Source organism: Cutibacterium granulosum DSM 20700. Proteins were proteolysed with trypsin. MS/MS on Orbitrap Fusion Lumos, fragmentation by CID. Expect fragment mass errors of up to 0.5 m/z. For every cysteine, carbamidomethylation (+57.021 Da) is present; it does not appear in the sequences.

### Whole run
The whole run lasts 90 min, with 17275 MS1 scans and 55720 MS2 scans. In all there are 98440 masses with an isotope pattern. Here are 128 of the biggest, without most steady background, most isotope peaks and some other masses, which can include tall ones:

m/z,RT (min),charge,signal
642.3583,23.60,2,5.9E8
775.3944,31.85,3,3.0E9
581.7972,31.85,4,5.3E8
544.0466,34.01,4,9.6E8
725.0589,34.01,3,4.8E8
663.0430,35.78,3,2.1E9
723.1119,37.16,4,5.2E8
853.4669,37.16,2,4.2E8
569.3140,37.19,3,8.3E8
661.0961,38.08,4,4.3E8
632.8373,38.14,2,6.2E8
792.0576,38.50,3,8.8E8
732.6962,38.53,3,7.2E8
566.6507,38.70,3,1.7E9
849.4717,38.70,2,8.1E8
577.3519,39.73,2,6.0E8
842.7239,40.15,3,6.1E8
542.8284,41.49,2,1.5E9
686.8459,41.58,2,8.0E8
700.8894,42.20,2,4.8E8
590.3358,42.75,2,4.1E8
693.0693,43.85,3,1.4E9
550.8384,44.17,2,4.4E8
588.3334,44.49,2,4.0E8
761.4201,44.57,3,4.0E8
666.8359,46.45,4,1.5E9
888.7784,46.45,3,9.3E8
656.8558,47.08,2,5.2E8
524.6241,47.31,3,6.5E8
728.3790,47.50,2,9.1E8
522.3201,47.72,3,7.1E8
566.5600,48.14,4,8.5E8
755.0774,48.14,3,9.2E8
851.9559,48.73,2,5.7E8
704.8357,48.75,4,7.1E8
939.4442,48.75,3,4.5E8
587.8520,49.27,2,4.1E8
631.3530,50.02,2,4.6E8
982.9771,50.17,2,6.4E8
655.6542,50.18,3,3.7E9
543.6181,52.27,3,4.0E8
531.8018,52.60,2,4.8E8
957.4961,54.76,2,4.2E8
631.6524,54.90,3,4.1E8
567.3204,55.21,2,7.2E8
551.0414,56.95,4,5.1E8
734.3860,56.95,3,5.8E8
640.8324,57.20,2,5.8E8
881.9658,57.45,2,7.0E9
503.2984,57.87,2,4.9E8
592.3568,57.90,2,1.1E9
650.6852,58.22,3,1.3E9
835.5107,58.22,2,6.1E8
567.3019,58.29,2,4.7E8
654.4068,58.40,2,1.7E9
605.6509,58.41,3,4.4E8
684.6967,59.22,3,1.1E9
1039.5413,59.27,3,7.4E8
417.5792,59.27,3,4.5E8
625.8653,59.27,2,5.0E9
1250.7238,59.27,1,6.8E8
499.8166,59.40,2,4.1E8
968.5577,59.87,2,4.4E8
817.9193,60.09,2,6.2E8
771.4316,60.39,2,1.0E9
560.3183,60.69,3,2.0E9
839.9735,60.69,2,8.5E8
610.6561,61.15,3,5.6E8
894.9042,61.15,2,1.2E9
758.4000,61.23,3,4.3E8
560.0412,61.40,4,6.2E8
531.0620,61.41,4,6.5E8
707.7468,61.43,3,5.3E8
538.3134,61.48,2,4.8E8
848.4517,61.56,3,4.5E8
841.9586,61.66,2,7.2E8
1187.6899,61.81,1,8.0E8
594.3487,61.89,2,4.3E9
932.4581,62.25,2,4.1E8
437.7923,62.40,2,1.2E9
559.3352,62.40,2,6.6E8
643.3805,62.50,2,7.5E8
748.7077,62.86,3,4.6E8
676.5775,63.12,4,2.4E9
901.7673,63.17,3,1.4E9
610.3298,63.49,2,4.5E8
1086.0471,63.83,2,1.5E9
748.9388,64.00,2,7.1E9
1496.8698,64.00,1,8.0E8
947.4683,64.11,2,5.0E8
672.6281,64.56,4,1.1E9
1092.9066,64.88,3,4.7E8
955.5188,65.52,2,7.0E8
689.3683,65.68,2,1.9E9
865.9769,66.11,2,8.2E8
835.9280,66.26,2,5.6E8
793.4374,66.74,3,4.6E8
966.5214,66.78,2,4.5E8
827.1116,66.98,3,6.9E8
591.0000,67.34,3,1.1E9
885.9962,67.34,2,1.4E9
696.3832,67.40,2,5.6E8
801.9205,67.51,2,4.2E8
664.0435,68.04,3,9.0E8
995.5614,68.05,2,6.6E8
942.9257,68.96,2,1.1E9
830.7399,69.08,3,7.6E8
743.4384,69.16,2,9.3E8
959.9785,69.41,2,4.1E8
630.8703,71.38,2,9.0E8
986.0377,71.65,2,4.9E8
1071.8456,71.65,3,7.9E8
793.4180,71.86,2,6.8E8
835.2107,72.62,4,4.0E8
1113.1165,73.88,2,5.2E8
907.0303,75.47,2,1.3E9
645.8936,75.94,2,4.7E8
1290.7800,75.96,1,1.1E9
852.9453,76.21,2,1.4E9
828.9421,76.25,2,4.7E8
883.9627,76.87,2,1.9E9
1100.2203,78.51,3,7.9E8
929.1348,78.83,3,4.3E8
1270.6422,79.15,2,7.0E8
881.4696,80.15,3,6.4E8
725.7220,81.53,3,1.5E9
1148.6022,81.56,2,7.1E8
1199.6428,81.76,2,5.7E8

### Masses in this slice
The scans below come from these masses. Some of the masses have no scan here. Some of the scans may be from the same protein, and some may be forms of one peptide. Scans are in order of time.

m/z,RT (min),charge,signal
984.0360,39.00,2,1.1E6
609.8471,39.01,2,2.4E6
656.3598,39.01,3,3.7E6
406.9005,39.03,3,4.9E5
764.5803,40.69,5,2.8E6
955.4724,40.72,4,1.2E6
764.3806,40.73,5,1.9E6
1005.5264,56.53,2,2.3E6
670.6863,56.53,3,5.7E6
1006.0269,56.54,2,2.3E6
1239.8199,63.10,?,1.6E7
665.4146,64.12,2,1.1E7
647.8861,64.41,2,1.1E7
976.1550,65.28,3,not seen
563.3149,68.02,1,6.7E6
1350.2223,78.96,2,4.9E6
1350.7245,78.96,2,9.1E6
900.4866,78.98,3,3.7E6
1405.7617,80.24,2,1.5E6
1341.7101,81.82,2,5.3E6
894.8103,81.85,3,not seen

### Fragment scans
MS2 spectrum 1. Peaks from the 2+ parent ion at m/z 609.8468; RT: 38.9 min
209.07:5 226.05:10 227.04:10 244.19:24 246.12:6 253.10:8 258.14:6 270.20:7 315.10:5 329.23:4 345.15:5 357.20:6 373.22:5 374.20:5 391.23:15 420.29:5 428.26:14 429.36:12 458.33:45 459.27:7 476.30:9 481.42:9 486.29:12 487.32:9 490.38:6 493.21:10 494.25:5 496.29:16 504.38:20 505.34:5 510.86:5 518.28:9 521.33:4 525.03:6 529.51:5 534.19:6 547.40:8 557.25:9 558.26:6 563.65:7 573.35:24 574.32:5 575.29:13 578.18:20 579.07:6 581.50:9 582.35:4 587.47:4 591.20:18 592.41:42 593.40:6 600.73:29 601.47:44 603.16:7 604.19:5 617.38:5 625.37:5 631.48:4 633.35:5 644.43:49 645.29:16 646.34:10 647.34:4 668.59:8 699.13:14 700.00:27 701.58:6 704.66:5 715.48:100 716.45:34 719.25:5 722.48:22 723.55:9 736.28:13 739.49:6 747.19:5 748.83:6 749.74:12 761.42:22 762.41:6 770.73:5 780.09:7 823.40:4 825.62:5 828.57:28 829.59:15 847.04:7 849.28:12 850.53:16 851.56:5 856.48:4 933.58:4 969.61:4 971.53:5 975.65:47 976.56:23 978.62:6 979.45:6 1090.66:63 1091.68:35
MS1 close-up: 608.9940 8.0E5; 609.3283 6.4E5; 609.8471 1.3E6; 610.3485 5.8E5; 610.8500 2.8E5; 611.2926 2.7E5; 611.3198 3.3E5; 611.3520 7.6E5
Interpreted peaks:
246.12,y2 +AR
458.33,y4 +IV
573.35,y5 +D
644.43,y6 +A
715.48,y7 +A
828.57,y8 +I
975.65,y9 +F
1090.66,y10 +D
244.19,b2 +KD
391.23,b3 +F
504.38,b4 +I
575.29,b5 +A
761.42,b7 +AD
373.22,b3-H2O
374.20,b3-NH3
486.29,b4-H2O
856.48,b8-H2O
476.30,a4
547.40,a5
459.27,y4 isotope
505.34,b4 isotope
574.32,y5 isotope
645.29,y6 isotope
716.45,y7 isotope
762.41,b7 isotope
829.59,y8 isotope
976.56,y9 isotope
1091.68,y10 isotope
Plausible peptides: {"KDFIAADIVAR": "99%"}
Protein: UDP-glucose 6-dehydrogenase (H641_07752, U1F8A5)

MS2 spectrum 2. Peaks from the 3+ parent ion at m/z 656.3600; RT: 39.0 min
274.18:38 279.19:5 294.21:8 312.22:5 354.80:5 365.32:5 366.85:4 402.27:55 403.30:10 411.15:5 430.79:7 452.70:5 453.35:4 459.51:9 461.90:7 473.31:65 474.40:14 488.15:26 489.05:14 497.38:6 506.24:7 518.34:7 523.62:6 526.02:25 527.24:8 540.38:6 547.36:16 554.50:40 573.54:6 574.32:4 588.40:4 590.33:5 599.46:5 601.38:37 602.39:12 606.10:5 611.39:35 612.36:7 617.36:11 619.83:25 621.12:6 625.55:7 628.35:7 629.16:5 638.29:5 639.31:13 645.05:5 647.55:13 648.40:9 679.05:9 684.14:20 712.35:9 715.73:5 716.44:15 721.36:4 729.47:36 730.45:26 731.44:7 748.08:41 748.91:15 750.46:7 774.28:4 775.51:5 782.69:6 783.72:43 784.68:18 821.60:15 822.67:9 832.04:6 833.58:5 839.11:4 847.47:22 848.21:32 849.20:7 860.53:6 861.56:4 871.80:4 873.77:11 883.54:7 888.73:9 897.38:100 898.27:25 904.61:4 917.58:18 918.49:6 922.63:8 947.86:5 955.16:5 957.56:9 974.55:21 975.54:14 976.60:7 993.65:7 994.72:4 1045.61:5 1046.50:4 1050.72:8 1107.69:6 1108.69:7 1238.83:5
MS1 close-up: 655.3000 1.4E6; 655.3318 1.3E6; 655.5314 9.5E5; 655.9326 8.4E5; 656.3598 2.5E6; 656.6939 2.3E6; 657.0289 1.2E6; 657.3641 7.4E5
Interpreted peaks:
274.18,y2 +VR
402.27,y3 +Q
473.31,y4 +A
601.38,y5 +Q
729.47,y6 +Q
860.53,y7 +M
917.58,y8 +G
459.51,y8^2+
974.55,y9 +G
1045.61,y10 +A
679.05,y13^2+ +PIT
540.38,b5
611.39,b6 +A
821.60,b8 +PI
922.63,b9 +T
461.90,b9^2+
993.65,b10 +A
497.38,b10^2+
1050.72,b11 +G
526.02,b11^2+
1107.69,b12 +G
554.50,b12^2+
1238.83,b13 +M
619.83,b13^2+
684.14,b14^2+ +Q
748.08,b15^2+ +Q
783.72,b16^2+ +A
847.47,b17^2+ +Q
897.38,b18^2+ +V
712.35,y6-NH3
904.61,b9-H2O
488.15,y9^2+ or b10-H2O^2+
403.30,y3 isotope
474.40,y4 isotope
602.39,y5 isotope
612.36,b6 isotope
822.67,b8 isotope
861.56,y7 isotope
918.49,y8 isotope
975.54,y9 isotope
994.72,b10 isotope
1046.50,y10 isotope
Plausible peptides: {"RGVNLAPITAGGMQQAQVR": "99%"}
Protein: cysteine desulfurase (H641_01823, U1F270)

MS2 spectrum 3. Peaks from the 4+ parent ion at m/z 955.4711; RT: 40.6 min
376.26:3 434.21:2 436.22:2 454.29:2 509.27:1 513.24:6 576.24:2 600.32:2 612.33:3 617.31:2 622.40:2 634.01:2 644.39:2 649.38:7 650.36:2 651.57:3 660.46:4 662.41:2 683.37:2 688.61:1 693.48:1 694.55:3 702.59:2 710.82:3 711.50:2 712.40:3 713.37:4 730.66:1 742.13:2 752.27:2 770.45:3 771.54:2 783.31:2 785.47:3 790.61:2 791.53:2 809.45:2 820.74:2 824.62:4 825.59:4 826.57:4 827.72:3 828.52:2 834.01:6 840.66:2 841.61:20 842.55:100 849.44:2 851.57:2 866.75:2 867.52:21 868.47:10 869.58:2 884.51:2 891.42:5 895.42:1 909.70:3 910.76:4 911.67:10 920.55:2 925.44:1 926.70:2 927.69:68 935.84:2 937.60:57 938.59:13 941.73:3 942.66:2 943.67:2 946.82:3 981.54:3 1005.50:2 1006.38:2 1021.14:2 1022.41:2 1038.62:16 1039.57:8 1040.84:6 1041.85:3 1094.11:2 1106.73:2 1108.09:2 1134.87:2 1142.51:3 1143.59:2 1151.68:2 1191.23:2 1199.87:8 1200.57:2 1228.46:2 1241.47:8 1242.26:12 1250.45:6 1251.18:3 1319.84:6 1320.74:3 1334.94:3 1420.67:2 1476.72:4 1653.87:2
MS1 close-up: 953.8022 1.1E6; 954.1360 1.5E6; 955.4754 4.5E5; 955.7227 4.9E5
Interpreted peaks:
376.26,y4
513.24,y5 +H
612.33,y6 +V
683.37,y7 +A
770.45,y8 +S
867.52,y9 +P
981.54,y10 +N
1038.62,y11 +G
1319.84,y14 +PAL
660.46,y14^2+
649.38,b5
941.73,b17^2+
1106.73,b20^2+ +QAM
1199.87,b22^2+ +AD
927.69,b26^3+
650.36,b5 isotope
868.47,y9 isotope
1039.57,y11 isotope
1320.74,y14 isotope
Plausible peptides: {"RTYLDHAATSPLRPCAAQAMADTPALGNPSAVHGSGR via the M+1 peak": "35%", "RTYLDHAATSPLRPCAAQ(deam)AMADTPALGNPSAVHGSGR": "30%", "RTYLDHAATSPLR(cit)PCAAQAMADTPALGNPSAVHGSGR": "5%", "R(cit)TYLDHAATSPLRPCAAQAMADTPALGNPSAVHGSGR": "5%"}
Protein: cysteine desulfurase (H641_01823, U1F270), if the peptide is right

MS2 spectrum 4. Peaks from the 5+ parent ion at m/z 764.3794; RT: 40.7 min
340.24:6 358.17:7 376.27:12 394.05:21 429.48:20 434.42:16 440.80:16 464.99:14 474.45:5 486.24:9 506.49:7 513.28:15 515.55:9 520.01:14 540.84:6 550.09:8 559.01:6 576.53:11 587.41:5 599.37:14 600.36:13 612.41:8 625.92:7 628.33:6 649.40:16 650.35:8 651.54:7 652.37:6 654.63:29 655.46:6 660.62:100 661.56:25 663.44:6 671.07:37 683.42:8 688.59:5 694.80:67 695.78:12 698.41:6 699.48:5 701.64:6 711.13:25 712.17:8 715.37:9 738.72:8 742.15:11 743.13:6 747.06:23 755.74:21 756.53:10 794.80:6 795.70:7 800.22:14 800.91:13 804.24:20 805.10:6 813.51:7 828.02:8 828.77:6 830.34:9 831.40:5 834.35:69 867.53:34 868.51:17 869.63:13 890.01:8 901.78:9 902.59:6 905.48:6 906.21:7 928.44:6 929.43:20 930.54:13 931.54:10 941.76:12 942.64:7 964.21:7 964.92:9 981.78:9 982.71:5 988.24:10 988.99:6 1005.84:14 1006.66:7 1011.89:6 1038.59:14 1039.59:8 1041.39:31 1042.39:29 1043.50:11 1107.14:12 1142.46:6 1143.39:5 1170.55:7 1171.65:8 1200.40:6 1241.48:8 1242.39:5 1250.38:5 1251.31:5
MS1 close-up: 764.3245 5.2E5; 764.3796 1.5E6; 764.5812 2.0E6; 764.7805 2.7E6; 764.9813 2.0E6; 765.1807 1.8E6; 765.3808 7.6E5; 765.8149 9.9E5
Interpreted peaks:
376.27,y4
513.28,y5 +H
612.41,y6 +V
683.42,y7 +A
867.53,y9 +PS
434.42,y9^2+
1038.59,y11 +GN
520.01,y11^2+
576.53,y12^2+ +L
660.62,y14^2+ +PA
711.13,y15^2+ +T
804.24,y17^2+ +AD
901.78,y27^3+
649.40,b5
394.05,b6^2+ +H
429.48,b7^2+ +A
928.44,b8 +A
464.99,b8^2+
515.55,b9^2+ +T
742.15,b13^2+
941.76,b17^2+
671.07,b18^3+ +Q
1041.39,b19^2+ +A
694.80,b19^3+
1250.38,b23^2+
650.35,b5 isotope
868.51,y9 isotope
1039.59,y11 isotope
Plausible peptides: {"RTYLDHAATSPLRPCAAQAMADTPALGNPSAVHGSGR": "99%"}
Protein: cysteine desulfurase (H641_01823, U1F270)

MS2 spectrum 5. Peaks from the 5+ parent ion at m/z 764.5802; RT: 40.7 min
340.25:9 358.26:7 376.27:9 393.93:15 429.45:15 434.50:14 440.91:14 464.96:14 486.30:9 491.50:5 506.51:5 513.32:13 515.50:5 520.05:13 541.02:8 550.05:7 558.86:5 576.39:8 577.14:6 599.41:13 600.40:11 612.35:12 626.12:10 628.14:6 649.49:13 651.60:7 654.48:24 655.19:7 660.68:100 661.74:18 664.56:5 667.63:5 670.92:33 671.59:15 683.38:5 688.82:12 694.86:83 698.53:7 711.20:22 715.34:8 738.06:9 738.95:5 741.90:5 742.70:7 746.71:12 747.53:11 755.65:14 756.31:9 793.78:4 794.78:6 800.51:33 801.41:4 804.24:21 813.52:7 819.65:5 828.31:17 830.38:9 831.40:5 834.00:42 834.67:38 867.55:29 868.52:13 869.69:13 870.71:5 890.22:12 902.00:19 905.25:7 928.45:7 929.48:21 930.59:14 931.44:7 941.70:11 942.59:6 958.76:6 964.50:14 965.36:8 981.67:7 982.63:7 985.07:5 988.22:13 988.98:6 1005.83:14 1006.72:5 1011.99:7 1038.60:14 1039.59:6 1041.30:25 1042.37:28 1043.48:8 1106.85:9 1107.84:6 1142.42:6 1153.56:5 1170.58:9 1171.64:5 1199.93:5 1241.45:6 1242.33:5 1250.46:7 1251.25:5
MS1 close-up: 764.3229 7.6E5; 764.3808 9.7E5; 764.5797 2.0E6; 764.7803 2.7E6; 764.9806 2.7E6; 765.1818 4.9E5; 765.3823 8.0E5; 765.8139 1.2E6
Interpreted peaks:
376.27,y4
513.32,y5 +H
612.35,y6 +V
683.38,y7 +A
867.55,y9 +PS
434.50,y9^2+
1038.60,y11 +GN
520.05,y11^2+
660.68,y14^2+ +PAL
869.69,y18^2+
649.49,b5
393.93,b6^2+ +H
429.45,b7^2+ +A
928.45,b8 +A
464.96,b8^2+
941.70,b17^2+
670.92,b18^3+ +Q
1041.30,b19^2+ +A
1106.85,b20^2+ +M
800.51,b22^3+ +AD
834.00,b23^3+ +T
358.26,y4-H2O
964.50,y10-NH3 or y29^3+
1005.83,b18^2+ or y31-H2O^3+
868.52,y9 isotope
1039.59,y11 isotope
Plausible peptides: {"RTYLDHAATSPLRPCAAQAMADTPALGNPSAVHGSGR via the M+1 peak": "75%", "RTYLDHAATSPLRPCAAQAMADTPALGN(deam)PSAVHGSGR": "15%", "RTYLDHAATSPLRPCAAQ(deam)AMADTPALGNPSAVHGSGR": "10%"}
A deamidated peptide is hard to tell from a heavier isotope of the unmodified one.
Protein: cysteine desulfurase (H641_01823, U1F270)

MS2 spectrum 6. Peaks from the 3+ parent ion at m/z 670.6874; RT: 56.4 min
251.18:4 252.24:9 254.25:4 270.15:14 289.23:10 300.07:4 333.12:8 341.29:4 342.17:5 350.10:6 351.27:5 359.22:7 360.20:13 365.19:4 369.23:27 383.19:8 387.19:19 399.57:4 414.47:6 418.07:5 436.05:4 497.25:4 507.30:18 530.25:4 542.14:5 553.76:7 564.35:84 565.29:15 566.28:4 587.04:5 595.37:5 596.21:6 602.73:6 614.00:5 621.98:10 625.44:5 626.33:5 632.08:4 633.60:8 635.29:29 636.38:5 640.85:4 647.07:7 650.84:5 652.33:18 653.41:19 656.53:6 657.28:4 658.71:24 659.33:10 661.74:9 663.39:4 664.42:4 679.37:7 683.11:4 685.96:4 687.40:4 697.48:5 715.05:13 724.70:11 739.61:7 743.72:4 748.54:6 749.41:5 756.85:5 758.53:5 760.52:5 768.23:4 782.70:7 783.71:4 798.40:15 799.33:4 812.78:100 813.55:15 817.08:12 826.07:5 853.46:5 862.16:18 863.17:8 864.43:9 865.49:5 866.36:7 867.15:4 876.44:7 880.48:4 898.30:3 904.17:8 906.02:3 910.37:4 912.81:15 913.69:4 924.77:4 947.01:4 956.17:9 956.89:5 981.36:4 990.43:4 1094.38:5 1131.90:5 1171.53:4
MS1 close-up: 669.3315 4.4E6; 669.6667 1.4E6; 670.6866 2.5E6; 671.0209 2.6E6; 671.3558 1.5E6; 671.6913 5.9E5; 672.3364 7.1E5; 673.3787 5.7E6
Interpreted peaks:
289.23,y3 +GGR
360.20,y4 +A
507.30,y5 +F
564.35,y6 +G
635.29,y7 +A
812.78,y17^2+
862.16,y18^2+ +V
912.81,y19^2+ +T
956.17,y20^2+ +S
387.19,b4
342.17,y4-H2O
270.15,b3-H2O
369.23,b4-H2O
817.08,b17-H2O^2+
864.43,a9
565.29,y6 isotope
636.38,y7 isotope
Plausible peptides: {"VSTVPVDGHGVVDLAGFAGGR": "99%"}
Protein: cysteine desulfurase (H641_01823, U1F270)

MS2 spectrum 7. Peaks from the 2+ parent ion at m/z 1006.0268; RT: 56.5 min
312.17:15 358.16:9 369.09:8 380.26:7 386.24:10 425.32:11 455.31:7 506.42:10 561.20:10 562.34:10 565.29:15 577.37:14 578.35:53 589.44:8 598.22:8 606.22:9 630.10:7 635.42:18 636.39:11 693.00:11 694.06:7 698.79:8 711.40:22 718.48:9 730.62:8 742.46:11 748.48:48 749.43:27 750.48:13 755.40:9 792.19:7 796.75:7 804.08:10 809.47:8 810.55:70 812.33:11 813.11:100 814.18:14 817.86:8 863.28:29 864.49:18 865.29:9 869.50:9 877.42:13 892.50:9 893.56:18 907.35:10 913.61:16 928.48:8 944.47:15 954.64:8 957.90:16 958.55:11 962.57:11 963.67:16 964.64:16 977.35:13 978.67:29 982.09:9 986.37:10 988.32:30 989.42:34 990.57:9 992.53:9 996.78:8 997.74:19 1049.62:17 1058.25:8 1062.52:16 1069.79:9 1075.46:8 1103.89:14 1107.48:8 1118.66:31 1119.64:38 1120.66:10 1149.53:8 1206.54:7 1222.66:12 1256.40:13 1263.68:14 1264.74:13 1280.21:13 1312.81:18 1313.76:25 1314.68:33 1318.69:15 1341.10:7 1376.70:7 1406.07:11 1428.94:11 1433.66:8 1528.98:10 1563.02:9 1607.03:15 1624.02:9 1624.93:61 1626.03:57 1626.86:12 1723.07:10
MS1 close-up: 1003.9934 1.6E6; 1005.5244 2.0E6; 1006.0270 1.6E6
Interpreted peaks:
635.42,y7
748.48,y8 +L
962.57,y10 +VD
1118.66,y12 +GV
1312.81,y14 +GH
1624.02,y17 +PVD
1723.07,y18 +V
755.40,b8
892.50,b9 +H
1119.64,a12
996.78,precursor-H2O^2+
749.43,y8 isotope
Plausible peptides: {"VSTVPVDGHGVVDLAGFAGGR via the M+1 peak": "90%"}
Protein: cysteine desulfurase (H641_01823, U1F270)

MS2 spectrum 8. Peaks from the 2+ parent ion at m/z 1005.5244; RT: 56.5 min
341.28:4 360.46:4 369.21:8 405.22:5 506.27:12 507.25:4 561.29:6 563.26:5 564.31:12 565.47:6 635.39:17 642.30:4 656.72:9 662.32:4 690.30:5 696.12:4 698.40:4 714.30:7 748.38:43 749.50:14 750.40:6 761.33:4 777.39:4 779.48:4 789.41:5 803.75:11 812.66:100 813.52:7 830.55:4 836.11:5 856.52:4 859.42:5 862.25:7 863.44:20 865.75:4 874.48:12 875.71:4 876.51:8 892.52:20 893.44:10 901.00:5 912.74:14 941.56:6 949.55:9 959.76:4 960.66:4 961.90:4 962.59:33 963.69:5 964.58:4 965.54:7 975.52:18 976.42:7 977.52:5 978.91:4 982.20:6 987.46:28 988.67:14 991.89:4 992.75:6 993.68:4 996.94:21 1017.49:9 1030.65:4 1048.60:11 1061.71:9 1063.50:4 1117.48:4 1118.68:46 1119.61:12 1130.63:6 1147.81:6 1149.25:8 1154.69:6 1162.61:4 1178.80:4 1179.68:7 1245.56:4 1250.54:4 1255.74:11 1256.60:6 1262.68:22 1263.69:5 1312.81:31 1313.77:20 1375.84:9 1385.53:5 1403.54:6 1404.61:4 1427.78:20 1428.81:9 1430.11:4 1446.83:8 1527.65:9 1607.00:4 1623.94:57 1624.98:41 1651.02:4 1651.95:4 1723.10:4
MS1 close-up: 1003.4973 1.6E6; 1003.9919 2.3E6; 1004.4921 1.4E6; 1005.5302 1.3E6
The same neutral mass as scan 6, at another charge and at about the same time. Shared peaks include that scan's y6, y7, y17^2+ and y19^2+.
Interpreted peaks:
564.31,y6
635.39,y7 +A
748.38,y8 +L
863.44,y9 +D
962.59,y10 +V
1061.71,y11 +V
1118.68,y12 +G
1255.74,y13 +H
1312.81,y14 +G
1427.78,y15 +D
1623.94,y17 +PV
812.66,y17^2+
1723.10,y18 +V
912.74,y19^2+ +T
698.40,b7
892.52,b9 +GH
949.55,b10 +G
1048.60,b11 +V
1147.81,b12 +V
1262.68,b13 +D
1375.84,b14 +L
1446.83,b15 +A
1651.02,b17 +GF
369.21,b4-H2O
874.48,b9-H2O
1030.65,b11-H2O
749.50,y8 isotope
893.44,b9 isotope
963.69,y10 isotope
1119.61,y12 isotope
1256.60,y13 isotope
1263.69,b13 isotope
1313.77,y14 isotope
1624.98,y17 isotope
1651.95,b17 isotope
Plausible peptides: {"VSTVPVDGHGVVDLAGFAGGR": "99%"}
Protein: cysteine desulfurase (H641_01823, U1F270)

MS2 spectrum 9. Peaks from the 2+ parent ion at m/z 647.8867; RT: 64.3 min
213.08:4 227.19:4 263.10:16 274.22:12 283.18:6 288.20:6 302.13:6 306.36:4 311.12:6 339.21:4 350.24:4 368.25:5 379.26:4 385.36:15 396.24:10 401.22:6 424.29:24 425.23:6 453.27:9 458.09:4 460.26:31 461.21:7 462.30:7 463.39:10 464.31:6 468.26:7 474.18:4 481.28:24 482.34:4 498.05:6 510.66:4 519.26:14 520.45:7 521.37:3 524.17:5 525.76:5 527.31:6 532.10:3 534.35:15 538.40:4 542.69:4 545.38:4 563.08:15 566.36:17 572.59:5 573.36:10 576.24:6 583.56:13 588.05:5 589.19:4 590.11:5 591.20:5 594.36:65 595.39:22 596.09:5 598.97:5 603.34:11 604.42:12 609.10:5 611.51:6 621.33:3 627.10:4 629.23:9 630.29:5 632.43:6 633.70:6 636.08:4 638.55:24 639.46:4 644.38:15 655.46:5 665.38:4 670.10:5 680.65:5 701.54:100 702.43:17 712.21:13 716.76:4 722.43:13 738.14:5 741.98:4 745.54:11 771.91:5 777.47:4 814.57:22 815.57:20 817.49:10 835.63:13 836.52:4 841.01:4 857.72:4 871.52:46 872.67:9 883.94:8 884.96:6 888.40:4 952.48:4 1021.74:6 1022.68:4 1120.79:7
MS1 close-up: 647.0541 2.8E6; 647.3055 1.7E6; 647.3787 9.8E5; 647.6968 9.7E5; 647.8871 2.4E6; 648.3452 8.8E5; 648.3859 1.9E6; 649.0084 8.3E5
Interpreted peaks:
274.22,y2 +VR
460.26,y3 +W
573.36,y4 +L
644.38,y5 +A
701.54,y6 +G
814.57,y7 +I
871.52,y8 +G
534.35,y10^2+ +PV
563.08,y11^2+ +G
424.29,b5
481.28,b6 +G
594.36,b7 +I
722.43,b9 +GA
835.63,b10 +L
1120.79,b12 +WV
817.49,b10-H2O
396.24,a5
453.27,a6
566.36,a7
425.23,b5 isotope
461.21,y3 isotope
482.34,b6 isotope
595.39,b7 isotope
702.43,y6 isotope
836.52,b10 isotope
872.67,y8 isotope
Plausible peptides: {"IGGPVGIGALWVR": "99%"}
Protein: cysteine desulfurase (H641_01823, U1F270)

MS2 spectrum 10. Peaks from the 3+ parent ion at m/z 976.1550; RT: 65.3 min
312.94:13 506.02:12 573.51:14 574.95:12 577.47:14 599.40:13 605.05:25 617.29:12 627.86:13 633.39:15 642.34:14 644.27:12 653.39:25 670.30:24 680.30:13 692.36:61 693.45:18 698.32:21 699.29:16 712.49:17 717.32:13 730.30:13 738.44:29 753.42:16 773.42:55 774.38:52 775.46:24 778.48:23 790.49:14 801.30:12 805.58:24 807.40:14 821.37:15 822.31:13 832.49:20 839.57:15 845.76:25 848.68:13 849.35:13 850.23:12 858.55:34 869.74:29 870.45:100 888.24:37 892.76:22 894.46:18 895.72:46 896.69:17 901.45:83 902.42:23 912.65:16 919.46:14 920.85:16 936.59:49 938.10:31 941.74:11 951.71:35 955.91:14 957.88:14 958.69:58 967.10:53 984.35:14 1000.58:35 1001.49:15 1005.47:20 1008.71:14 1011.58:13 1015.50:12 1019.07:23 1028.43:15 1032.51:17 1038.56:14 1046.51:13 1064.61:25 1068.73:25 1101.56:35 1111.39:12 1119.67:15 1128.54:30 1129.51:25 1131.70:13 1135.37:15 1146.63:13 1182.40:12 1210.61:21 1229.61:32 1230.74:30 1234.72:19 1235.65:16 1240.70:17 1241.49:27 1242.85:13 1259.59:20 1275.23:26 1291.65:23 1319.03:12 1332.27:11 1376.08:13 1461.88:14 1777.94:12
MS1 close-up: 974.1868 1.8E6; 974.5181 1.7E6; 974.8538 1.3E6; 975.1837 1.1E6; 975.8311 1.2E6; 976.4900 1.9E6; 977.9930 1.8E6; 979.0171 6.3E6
Interpreted peaks:
773.42,y7
901.45,y8 +Q
1000.58,y9 +V
1128.54,y11 +GA
1229.61,y12 +T
1259.59,y24^2+
778.48,b8
1240.70,b12
670.30,b13^2+ +V
1210.61,b24^2+
1275.23,b25^2+ +E
1376.08,b27^2+ +MA
902.42,y8 isotope
1001.49,y9 isotope
1129.51,y11 isotope
1230.74,y12 isotope
Plausible peptides: {"GPRPGDVVSLMMVNNETGAVQPVAEMAR via the M+1 peak": "98%"}
Protein: cysteine desulfurase (H641_01823, U1F270)

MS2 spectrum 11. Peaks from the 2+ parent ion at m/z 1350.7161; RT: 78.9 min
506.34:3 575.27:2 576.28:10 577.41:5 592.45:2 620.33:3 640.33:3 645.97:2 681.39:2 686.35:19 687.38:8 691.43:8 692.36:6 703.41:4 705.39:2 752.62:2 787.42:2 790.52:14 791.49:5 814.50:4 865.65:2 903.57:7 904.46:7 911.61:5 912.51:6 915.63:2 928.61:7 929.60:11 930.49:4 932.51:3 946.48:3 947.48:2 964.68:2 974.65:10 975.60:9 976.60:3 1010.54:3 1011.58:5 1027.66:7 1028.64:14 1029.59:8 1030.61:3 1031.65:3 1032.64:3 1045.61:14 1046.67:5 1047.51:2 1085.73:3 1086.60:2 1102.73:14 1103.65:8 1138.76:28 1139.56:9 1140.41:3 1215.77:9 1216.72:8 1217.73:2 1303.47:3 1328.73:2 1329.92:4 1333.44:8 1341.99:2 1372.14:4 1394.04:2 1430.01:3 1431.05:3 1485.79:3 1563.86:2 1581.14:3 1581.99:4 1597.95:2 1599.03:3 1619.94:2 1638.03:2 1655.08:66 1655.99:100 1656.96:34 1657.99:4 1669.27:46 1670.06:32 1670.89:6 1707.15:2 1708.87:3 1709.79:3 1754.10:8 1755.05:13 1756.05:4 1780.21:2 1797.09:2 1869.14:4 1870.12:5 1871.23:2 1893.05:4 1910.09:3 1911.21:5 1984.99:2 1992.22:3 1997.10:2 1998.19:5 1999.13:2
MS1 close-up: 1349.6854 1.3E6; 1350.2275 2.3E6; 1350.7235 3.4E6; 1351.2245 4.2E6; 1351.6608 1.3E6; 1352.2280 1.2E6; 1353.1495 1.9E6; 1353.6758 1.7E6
Interpreted peaks:
576.28,y5
691.43,y6 +D
790.52,y7 +V
903.57,y8 +I
974.65,y9 +A
1102.73,y10 +Q
1215.77,y11 +I
1430.01,y13 +TL
1655.99,y15 +PQ(deam)
1755.05,y16 +V
1870.12,y17 +D
1998.19,y18 +Q
703.41,b6
946.48,b8 +QD
1045.61,b9 +V
1485.79,b13
1599.03,b14 +I
1911.21,b17 +QAI
1085.73,y10-NH3
1638.03,y15-H2O
686.35,b6-NH3
814.50,b7-NH3
928.61,b8-H2O
929.60,b8-NH3
1027.66,b9-H2O
1028.64,b9-NH3
1581.99,b14-NH3
1893.05,b17-H2O
1992.22,b18-H2O
687.38,b6-NH3 isotope
791.49,y7 isotope
930.49,b8-NH3 isotope
947.48,b8 isotope
1029.59,b9-NH3 isotope
1046.67,b9 isotope
1086.60,y10-NH3 isotope
1103.65,y10 isotope
1216.72,y11 isotope
1431.05,y13 isotope
1656.96,y15 isotope
1756.05,y16 isotope
1871.23,y17 isotope
1999.13,y18 isotope
Plausible peptides: {"QLLANYQDVPQ(deam)TLIQAIVDSNTVR": "35%", "QLLANYQDVPQTLIQAIVDSN(deam)TVR": "35%", "QLLAN(deam)YQDVPQTLIQAIVDSNTVR": "10%", "QLLANYQDVPQTLIQ(deam)AIVDSNTVR": "10%"}
Positional isomers that this scan does not fully resolve.
Protein: UDP-glucose 6-dehydrogenase (H641_07752, U1F8A5)

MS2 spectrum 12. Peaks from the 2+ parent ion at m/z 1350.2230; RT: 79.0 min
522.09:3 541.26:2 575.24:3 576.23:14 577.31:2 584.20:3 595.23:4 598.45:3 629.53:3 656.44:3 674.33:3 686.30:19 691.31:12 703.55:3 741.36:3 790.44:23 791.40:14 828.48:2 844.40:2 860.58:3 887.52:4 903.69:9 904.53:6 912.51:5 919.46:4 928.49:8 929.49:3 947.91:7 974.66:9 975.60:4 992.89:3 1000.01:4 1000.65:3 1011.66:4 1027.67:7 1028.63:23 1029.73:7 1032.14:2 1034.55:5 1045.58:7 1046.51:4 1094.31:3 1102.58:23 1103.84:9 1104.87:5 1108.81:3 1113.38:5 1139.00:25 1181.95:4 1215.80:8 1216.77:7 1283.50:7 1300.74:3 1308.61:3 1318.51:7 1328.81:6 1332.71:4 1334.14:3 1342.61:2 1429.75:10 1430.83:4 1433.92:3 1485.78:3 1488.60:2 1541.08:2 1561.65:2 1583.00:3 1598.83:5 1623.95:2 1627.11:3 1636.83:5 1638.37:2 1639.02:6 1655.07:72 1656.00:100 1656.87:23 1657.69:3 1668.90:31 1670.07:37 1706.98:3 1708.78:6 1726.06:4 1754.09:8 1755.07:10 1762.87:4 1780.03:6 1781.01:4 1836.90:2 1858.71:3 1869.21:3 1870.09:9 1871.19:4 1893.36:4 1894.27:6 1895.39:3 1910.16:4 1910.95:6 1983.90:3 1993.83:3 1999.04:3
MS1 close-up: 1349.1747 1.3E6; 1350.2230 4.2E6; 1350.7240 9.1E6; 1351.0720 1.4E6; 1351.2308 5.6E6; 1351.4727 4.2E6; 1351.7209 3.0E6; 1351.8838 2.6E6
Interpreted peaks:
576.23,y5
691.31,y6 +D
790.44,y7 +V
903.69,y8 +I
974.66,y9 +A
1102.58,y10 +Q
1215.80,y11 +I
1328.81,y12 +L
1429.75,y13 +T
1655.07,y15 +PQ
1754.09,y16 +V
1869.21,y17 +D
703.55,b6
1045.58,b9 +QDV
1726.06,b15
1910.16,b17 +AI
674.33,y6-NH3
686.30,b6-NH3
928.49,b8-H2O
1027.67,b9-H2O
1028.63,b9-NH3
1780.03,b16-NH3
577.31,y5 isotope
791.40,y7 isotope
904.53,y8 isotope
975.60,y9 isotope
1029.73,b9-NH3 isotope
1046.51,b9 isotope
1216.77,y11 isotope
1430.83,y13 isotope
1755.07,y16 isotope
1781.01,b16-NH3 isotope
Plausible peptides: {"QLLANYQDVPQTLIQAIVDSNTVR": "99%"}
Protein: UDP-glucose 6-dehydrogenase (H641_07752, U1F8A5)

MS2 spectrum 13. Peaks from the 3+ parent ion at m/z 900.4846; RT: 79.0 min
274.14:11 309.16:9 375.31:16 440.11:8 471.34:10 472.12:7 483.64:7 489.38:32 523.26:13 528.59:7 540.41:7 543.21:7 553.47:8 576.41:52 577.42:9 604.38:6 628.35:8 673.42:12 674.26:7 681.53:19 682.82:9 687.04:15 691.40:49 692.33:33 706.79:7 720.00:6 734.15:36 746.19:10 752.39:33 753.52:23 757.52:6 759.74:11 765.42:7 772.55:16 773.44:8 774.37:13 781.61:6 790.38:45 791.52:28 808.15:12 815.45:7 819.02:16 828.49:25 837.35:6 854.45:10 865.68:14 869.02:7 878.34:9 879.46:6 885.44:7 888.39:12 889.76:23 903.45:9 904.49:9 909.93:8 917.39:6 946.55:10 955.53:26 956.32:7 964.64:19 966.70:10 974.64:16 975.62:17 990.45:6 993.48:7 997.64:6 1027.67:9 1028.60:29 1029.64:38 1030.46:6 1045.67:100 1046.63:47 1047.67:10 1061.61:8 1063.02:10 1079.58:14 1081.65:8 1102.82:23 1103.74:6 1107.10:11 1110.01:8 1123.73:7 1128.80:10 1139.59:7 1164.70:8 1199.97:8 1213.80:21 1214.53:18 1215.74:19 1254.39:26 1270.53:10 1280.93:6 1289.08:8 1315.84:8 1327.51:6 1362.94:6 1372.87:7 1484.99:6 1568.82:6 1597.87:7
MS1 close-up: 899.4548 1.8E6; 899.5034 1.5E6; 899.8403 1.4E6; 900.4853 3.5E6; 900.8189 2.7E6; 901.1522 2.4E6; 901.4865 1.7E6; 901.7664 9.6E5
The same neutral mass as scan 12, at another charge and at about the same time. Shared peaks include that scan's b9, y5, y6, y7, y8, y9, y10 and y11.
Interpreted peaks:
274.14,y2 +VR
375.31,y3 +T
489.38,y4 +N
576.41,y5 +S
691.40,y6 +D
790.38,y7 +V
903.45,y8 +I
974.64,y9 +A
1102.82,y10 +Q
1215.74,y11 +I
540.41,b5
946.55,b8 +YQD
1045.67,b9 +V
1484.99,b13
1597.87,b14 +I
955.53,b17^2+ +QAI
1213.80,b22^2+
471.34,y4-H2O
673.42,y6-H2O
772.55,y7-H2O
819.02,y15-H2O^2+
1128.80,y20-H2O^2+
1027.67,b9-H2O
1028.60,b9-NH3
734.15,b13-H2O^2+
1254.39,b23-H2O^2+
577.42,y5 isotope
674.26,y6-H2O isotope
791.52,y7 isotope
1046.63,b9 isotope
1103.74,y10 isotope
Plausible peptides: {"QLLANYQDVPQTLIQAIVDSNTVR": "99%"}
Protein: UDP-glucose 6-dehydrogenase (H641_07752, U1F8A5)

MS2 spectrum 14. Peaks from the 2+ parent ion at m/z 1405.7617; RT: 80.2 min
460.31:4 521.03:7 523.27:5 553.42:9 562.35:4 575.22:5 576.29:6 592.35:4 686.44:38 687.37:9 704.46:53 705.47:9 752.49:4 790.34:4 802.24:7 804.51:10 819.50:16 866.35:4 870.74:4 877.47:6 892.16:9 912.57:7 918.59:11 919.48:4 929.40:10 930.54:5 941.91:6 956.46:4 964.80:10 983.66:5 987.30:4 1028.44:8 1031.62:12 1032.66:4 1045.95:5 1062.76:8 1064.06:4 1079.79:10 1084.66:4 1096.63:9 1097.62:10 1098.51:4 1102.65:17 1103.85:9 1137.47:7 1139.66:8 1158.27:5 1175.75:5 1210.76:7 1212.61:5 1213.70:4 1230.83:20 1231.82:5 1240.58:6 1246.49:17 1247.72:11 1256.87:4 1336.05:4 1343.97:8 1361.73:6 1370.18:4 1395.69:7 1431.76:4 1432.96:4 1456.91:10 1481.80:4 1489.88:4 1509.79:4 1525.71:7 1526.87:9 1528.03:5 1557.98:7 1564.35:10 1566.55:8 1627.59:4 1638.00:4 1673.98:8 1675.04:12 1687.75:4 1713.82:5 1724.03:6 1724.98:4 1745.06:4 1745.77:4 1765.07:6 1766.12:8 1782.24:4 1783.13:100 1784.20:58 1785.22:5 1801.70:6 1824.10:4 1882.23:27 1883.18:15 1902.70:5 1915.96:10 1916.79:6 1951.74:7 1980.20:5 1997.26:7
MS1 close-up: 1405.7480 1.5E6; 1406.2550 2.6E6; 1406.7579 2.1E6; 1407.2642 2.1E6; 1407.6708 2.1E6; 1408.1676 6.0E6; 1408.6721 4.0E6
Interpreted peaks:
704.46,y6
819.50,y7 +D
918.59,y8 +V
1031.62,y9 +I
1102.65,y10 +A
1230.83,y11 +Q
1343.97,y12 +I
1456.91,y13 +L
1557.98,y14 +T
1783.13,y16 +PQ
892.16,y16^2+
1882.23,y17 +V
1997.26,y18 +D
523.27,b5
686.44,b6 +Y
929.40,b8 +QD
1028.44,b9 +V
1084.66,y10-H2O
1765.07,y16-H2O
1766.12,y16-NH3
1980.20,y18-NH3
912.57,b8-NH3
1097.62,a10
687.37,b6 isotope
705.47,y6 isotope
919.48,y8 isotope
930.54,b8 isotope
1032.66,y9 isotope
1103.85,y10 isotope
1231.82,y11 isotope
1784.20,y16 isotope
1883.18,y17 isotope
Plausible peptides: {"(pyro)-QLLANYQDVPQTLIQAIVDSNTVRK": "99%"}
Protein: UDP-glucose 6-dehydrogenase (H641_07752, U1F8A5)

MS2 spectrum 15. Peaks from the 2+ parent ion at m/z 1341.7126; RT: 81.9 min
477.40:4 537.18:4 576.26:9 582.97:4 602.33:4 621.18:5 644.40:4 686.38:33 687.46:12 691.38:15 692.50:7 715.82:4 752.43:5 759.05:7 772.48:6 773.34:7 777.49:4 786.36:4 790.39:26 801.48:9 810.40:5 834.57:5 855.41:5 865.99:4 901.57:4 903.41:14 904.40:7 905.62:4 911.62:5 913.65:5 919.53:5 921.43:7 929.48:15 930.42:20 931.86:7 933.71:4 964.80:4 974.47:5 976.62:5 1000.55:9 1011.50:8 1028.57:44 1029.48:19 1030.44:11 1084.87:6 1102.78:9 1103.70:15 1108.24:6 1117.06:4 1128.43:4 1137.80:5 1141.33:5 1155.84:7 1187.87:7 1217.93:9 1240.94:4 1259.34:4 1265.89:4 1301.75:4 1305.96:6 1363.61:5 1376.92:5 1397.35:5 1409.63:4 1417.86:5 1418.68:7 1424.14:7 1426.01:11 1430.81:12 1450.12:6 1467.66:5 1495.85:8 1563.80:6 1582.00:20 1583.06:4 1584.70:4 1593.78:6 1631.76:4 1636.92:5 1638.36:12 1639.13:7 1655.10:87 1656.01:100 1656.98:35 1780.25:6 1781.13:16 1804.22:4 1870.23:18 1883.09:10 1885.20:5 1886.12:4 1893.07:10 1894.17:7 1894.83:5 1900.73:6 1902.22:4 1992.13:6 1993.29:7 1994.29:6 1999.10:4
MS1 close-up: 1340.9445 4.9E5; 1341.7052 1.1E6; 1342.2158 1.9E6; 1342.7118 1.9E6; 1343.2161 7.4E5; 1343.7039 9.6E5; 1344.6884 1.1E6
Against scan 12, the neutral mass is about 17.02 Da lighter. The peaks in common include scan 12's y5, y6, y7, y8, y9, y10 and y15. Shifted by that mass: scan 12's b6 to 686.38, b9 to 1028.57, b17 to 1893.07.
Interpreted peaks:
576.26,y5
691.38,y6 +D
790.39,y7 +V
903.41,y8 +I
974.47,y9 +A
1102.78,y10 +Q
1655.10,y15
686.38,b6
929.48,b8 +QD
1028.57,b9 +V
1467.66,b13
1893.07,b17
1992.13,b18 +V
772.48,y7-H2O
773.34,y7-NH3
1636.92,y15-H2O
1011.50,b9-NH3
1563.80,b14-NH3
786.36,a7
901.57,a8
1000.55,a9
687.46,b6 isotope
692.50,y6 isotope
904.40,y8 isotope
1029.48,b9 isotope
1656.01,y15 isotope
1894.17,b17 isotope
1993.29,b18 isotope
Plausible peptides: {"(pyro)-QLLANYQDVPQTLIQAIVDSNTVR": "99%"}
Protein: UDP-glucose 6-dehydrogenase (H641_07752, U1F8A5)

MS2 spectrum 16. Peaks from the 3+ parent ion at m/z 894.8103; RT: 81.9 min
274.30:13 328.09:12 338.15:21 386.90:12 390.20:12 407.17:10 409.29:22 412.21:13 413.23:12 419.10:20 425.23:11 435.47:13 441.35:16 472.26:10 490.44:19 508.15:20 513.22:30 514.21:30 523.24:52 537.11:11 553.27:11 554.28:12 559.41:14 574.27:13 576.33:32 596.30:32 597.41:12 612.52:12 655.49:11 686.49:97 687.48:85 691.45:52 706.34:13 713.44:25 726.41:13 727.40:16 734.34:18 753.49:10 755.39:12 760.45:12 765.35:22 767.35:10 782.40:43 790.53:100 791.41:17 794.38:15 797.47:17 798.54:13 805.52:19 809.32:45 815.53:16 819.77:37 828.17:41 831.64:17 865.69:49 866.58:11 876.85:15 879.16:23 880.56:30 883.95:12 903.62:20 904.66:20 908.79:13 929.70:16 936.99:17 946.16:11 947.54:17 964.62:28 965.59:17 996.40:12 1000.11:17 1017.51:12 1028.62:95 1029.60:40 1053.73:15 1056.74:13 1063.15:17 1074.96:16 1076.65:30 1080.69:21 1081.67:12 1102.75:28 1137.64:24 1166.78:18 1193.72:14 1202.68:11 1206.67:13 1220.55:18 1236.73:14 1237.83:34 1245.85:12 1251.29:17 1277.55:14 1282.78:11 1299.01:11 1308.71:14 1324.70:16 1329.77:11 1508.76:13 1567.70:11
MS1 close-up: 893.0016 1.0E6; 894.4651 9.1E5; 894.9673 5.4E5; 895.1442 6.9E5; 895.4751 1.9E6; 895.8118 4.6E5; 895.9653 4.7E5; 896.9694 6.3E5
Same neutral mass as scan 15, at another charge and at about the same time. Shared peaks include that scan's b6, b9, y5, y6, y7, y8 and y10.
Interpreted peaks:
274.30,y2 +VR
576.33,y5 +SNT
691.45,y6 +D
790.53,y7 +V
903.62,y8 +I
1102.75,y10 +QA
828.17,y15^2+
1080.69,y19^2+
1137.64,y20^2+ +N
409.29,b4
686.49,b6 +NY
1028.62,b9 +QDV
559.41,y5-NH3
797.47,b7-NH3
1236.73,b11-NH3
791.41,y7 isotope
1029.60,b9 isotope
Plausible peptides: {"(pyro)-QLLANYQDVPQTLIQAIVDSNTVR": "99%"}
Protein: UDP-glucose 6-dehydrogenase (H641_07752, U1F8A5)

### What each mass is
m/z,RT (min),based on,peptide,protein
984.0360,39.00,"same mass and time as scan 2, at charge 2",RGVNLAPITAGGMQQAQVR,cysteine desulfurase (U1F270)
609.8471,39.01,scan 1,KDFIAADIVAR,UDP-glucose 6-dehydrogenase (U1F8A5)
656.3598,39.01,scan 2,RGVNLAPITAGGMQQAQVR,cysteine desulfurase (U1F270)
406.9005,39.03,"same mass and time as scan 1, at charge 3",KDFIAADIVAR,UDP-glucose 6-dehydrogenase (U1F8A5)
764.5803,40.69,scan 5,RTYLDHAATSPLRPCAAQAMADTPALGNPSAVHGSGR via the M+1 peak (uncertain),cysteine desulfurase (U1F270)
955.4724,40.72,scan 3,RTYLDHAATSPLRPCAAQAMADTPALGNPSAVHGSGR via the M+1 peak (only a guess),"cysteine desulfurase (U1F270), if the peptide is right"
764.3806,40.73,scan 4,RTYLDHAATSPLRPCAAQAMADTPALGNPSAVHGSGR,cysteine desulfurase (U1F270)
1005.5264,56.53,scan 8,VSTVPVDGHGVVDLAGFAGGR,cysteine desulfurase (U1F270)
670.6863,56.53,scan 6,VSTVPVDGHGVVDLAGFAGGR,cysteine desulfurase (U1F270)
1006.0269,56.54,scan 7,VSTVPVDGHGVVDLAGFAGGR via the M+1 peak,cysteine desulfurase (U1F270)
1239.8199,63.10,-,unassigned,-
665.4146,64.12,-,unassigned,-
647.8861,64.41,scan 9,IGGPVGIGALWVR,cysteine desulfurase (U1F270)
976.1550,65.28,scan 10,GPRPGDVVSLMMVNNETGAVQPVAEMAR via the M+1 peak,cysteine desulfurase (U1F270)
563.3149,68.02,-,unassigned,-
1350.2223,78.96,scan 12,QLLANYQDVPQTLIQAIVDSNTVR,UDP-glucose 6-dehydrogenase (U1F8A5)
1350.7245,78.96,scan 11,QLLANYQDVPQ(deam)TLIQAIVDSNTVR (site uncertain),UDP-glucose 6-dehydrogenase (U1F8A5)
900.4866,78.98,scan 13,QLLANYQDVPQTLIQAIVDSNTVR,UDP-glucose 6-dehydrogenase (U1F8A5)
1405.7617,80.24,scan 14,(pyro)-QLLANYQDVPQTLIQAIVDSNTVRK,UDP-glucose 6-dehydrogenase (U1F8A5)
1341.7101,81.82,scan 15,(pyro)-QLLANYQDVPQTLIQAIVDSNTVR,UDP-glucose 6-dehydrogenase (U1F8A5)
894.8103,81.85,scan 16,(pyro)-QLLANYQDVPQTLIQAIVDSNTVR,UDP-glucose 6-dehydrogenase (U1F8A5)

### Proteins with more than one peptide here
- Scans 1, 11, 12, 13, 14, 15 and 16: 3 peptides of UDP-glucose 6-dehydrogenase (H641_07752, U1F8A5). These scans cover residues 260-294 of its 388 residues.
- Scans 2, 4, 5, 6, 7, 8, 9 and 10: 5 peptides of cysteine desulfurase (H641_01823, U1F270). These scans cover residues 22-58, 129-149, 156-183 and 222-253 of its 398 residues. Scan 3 may belong here too.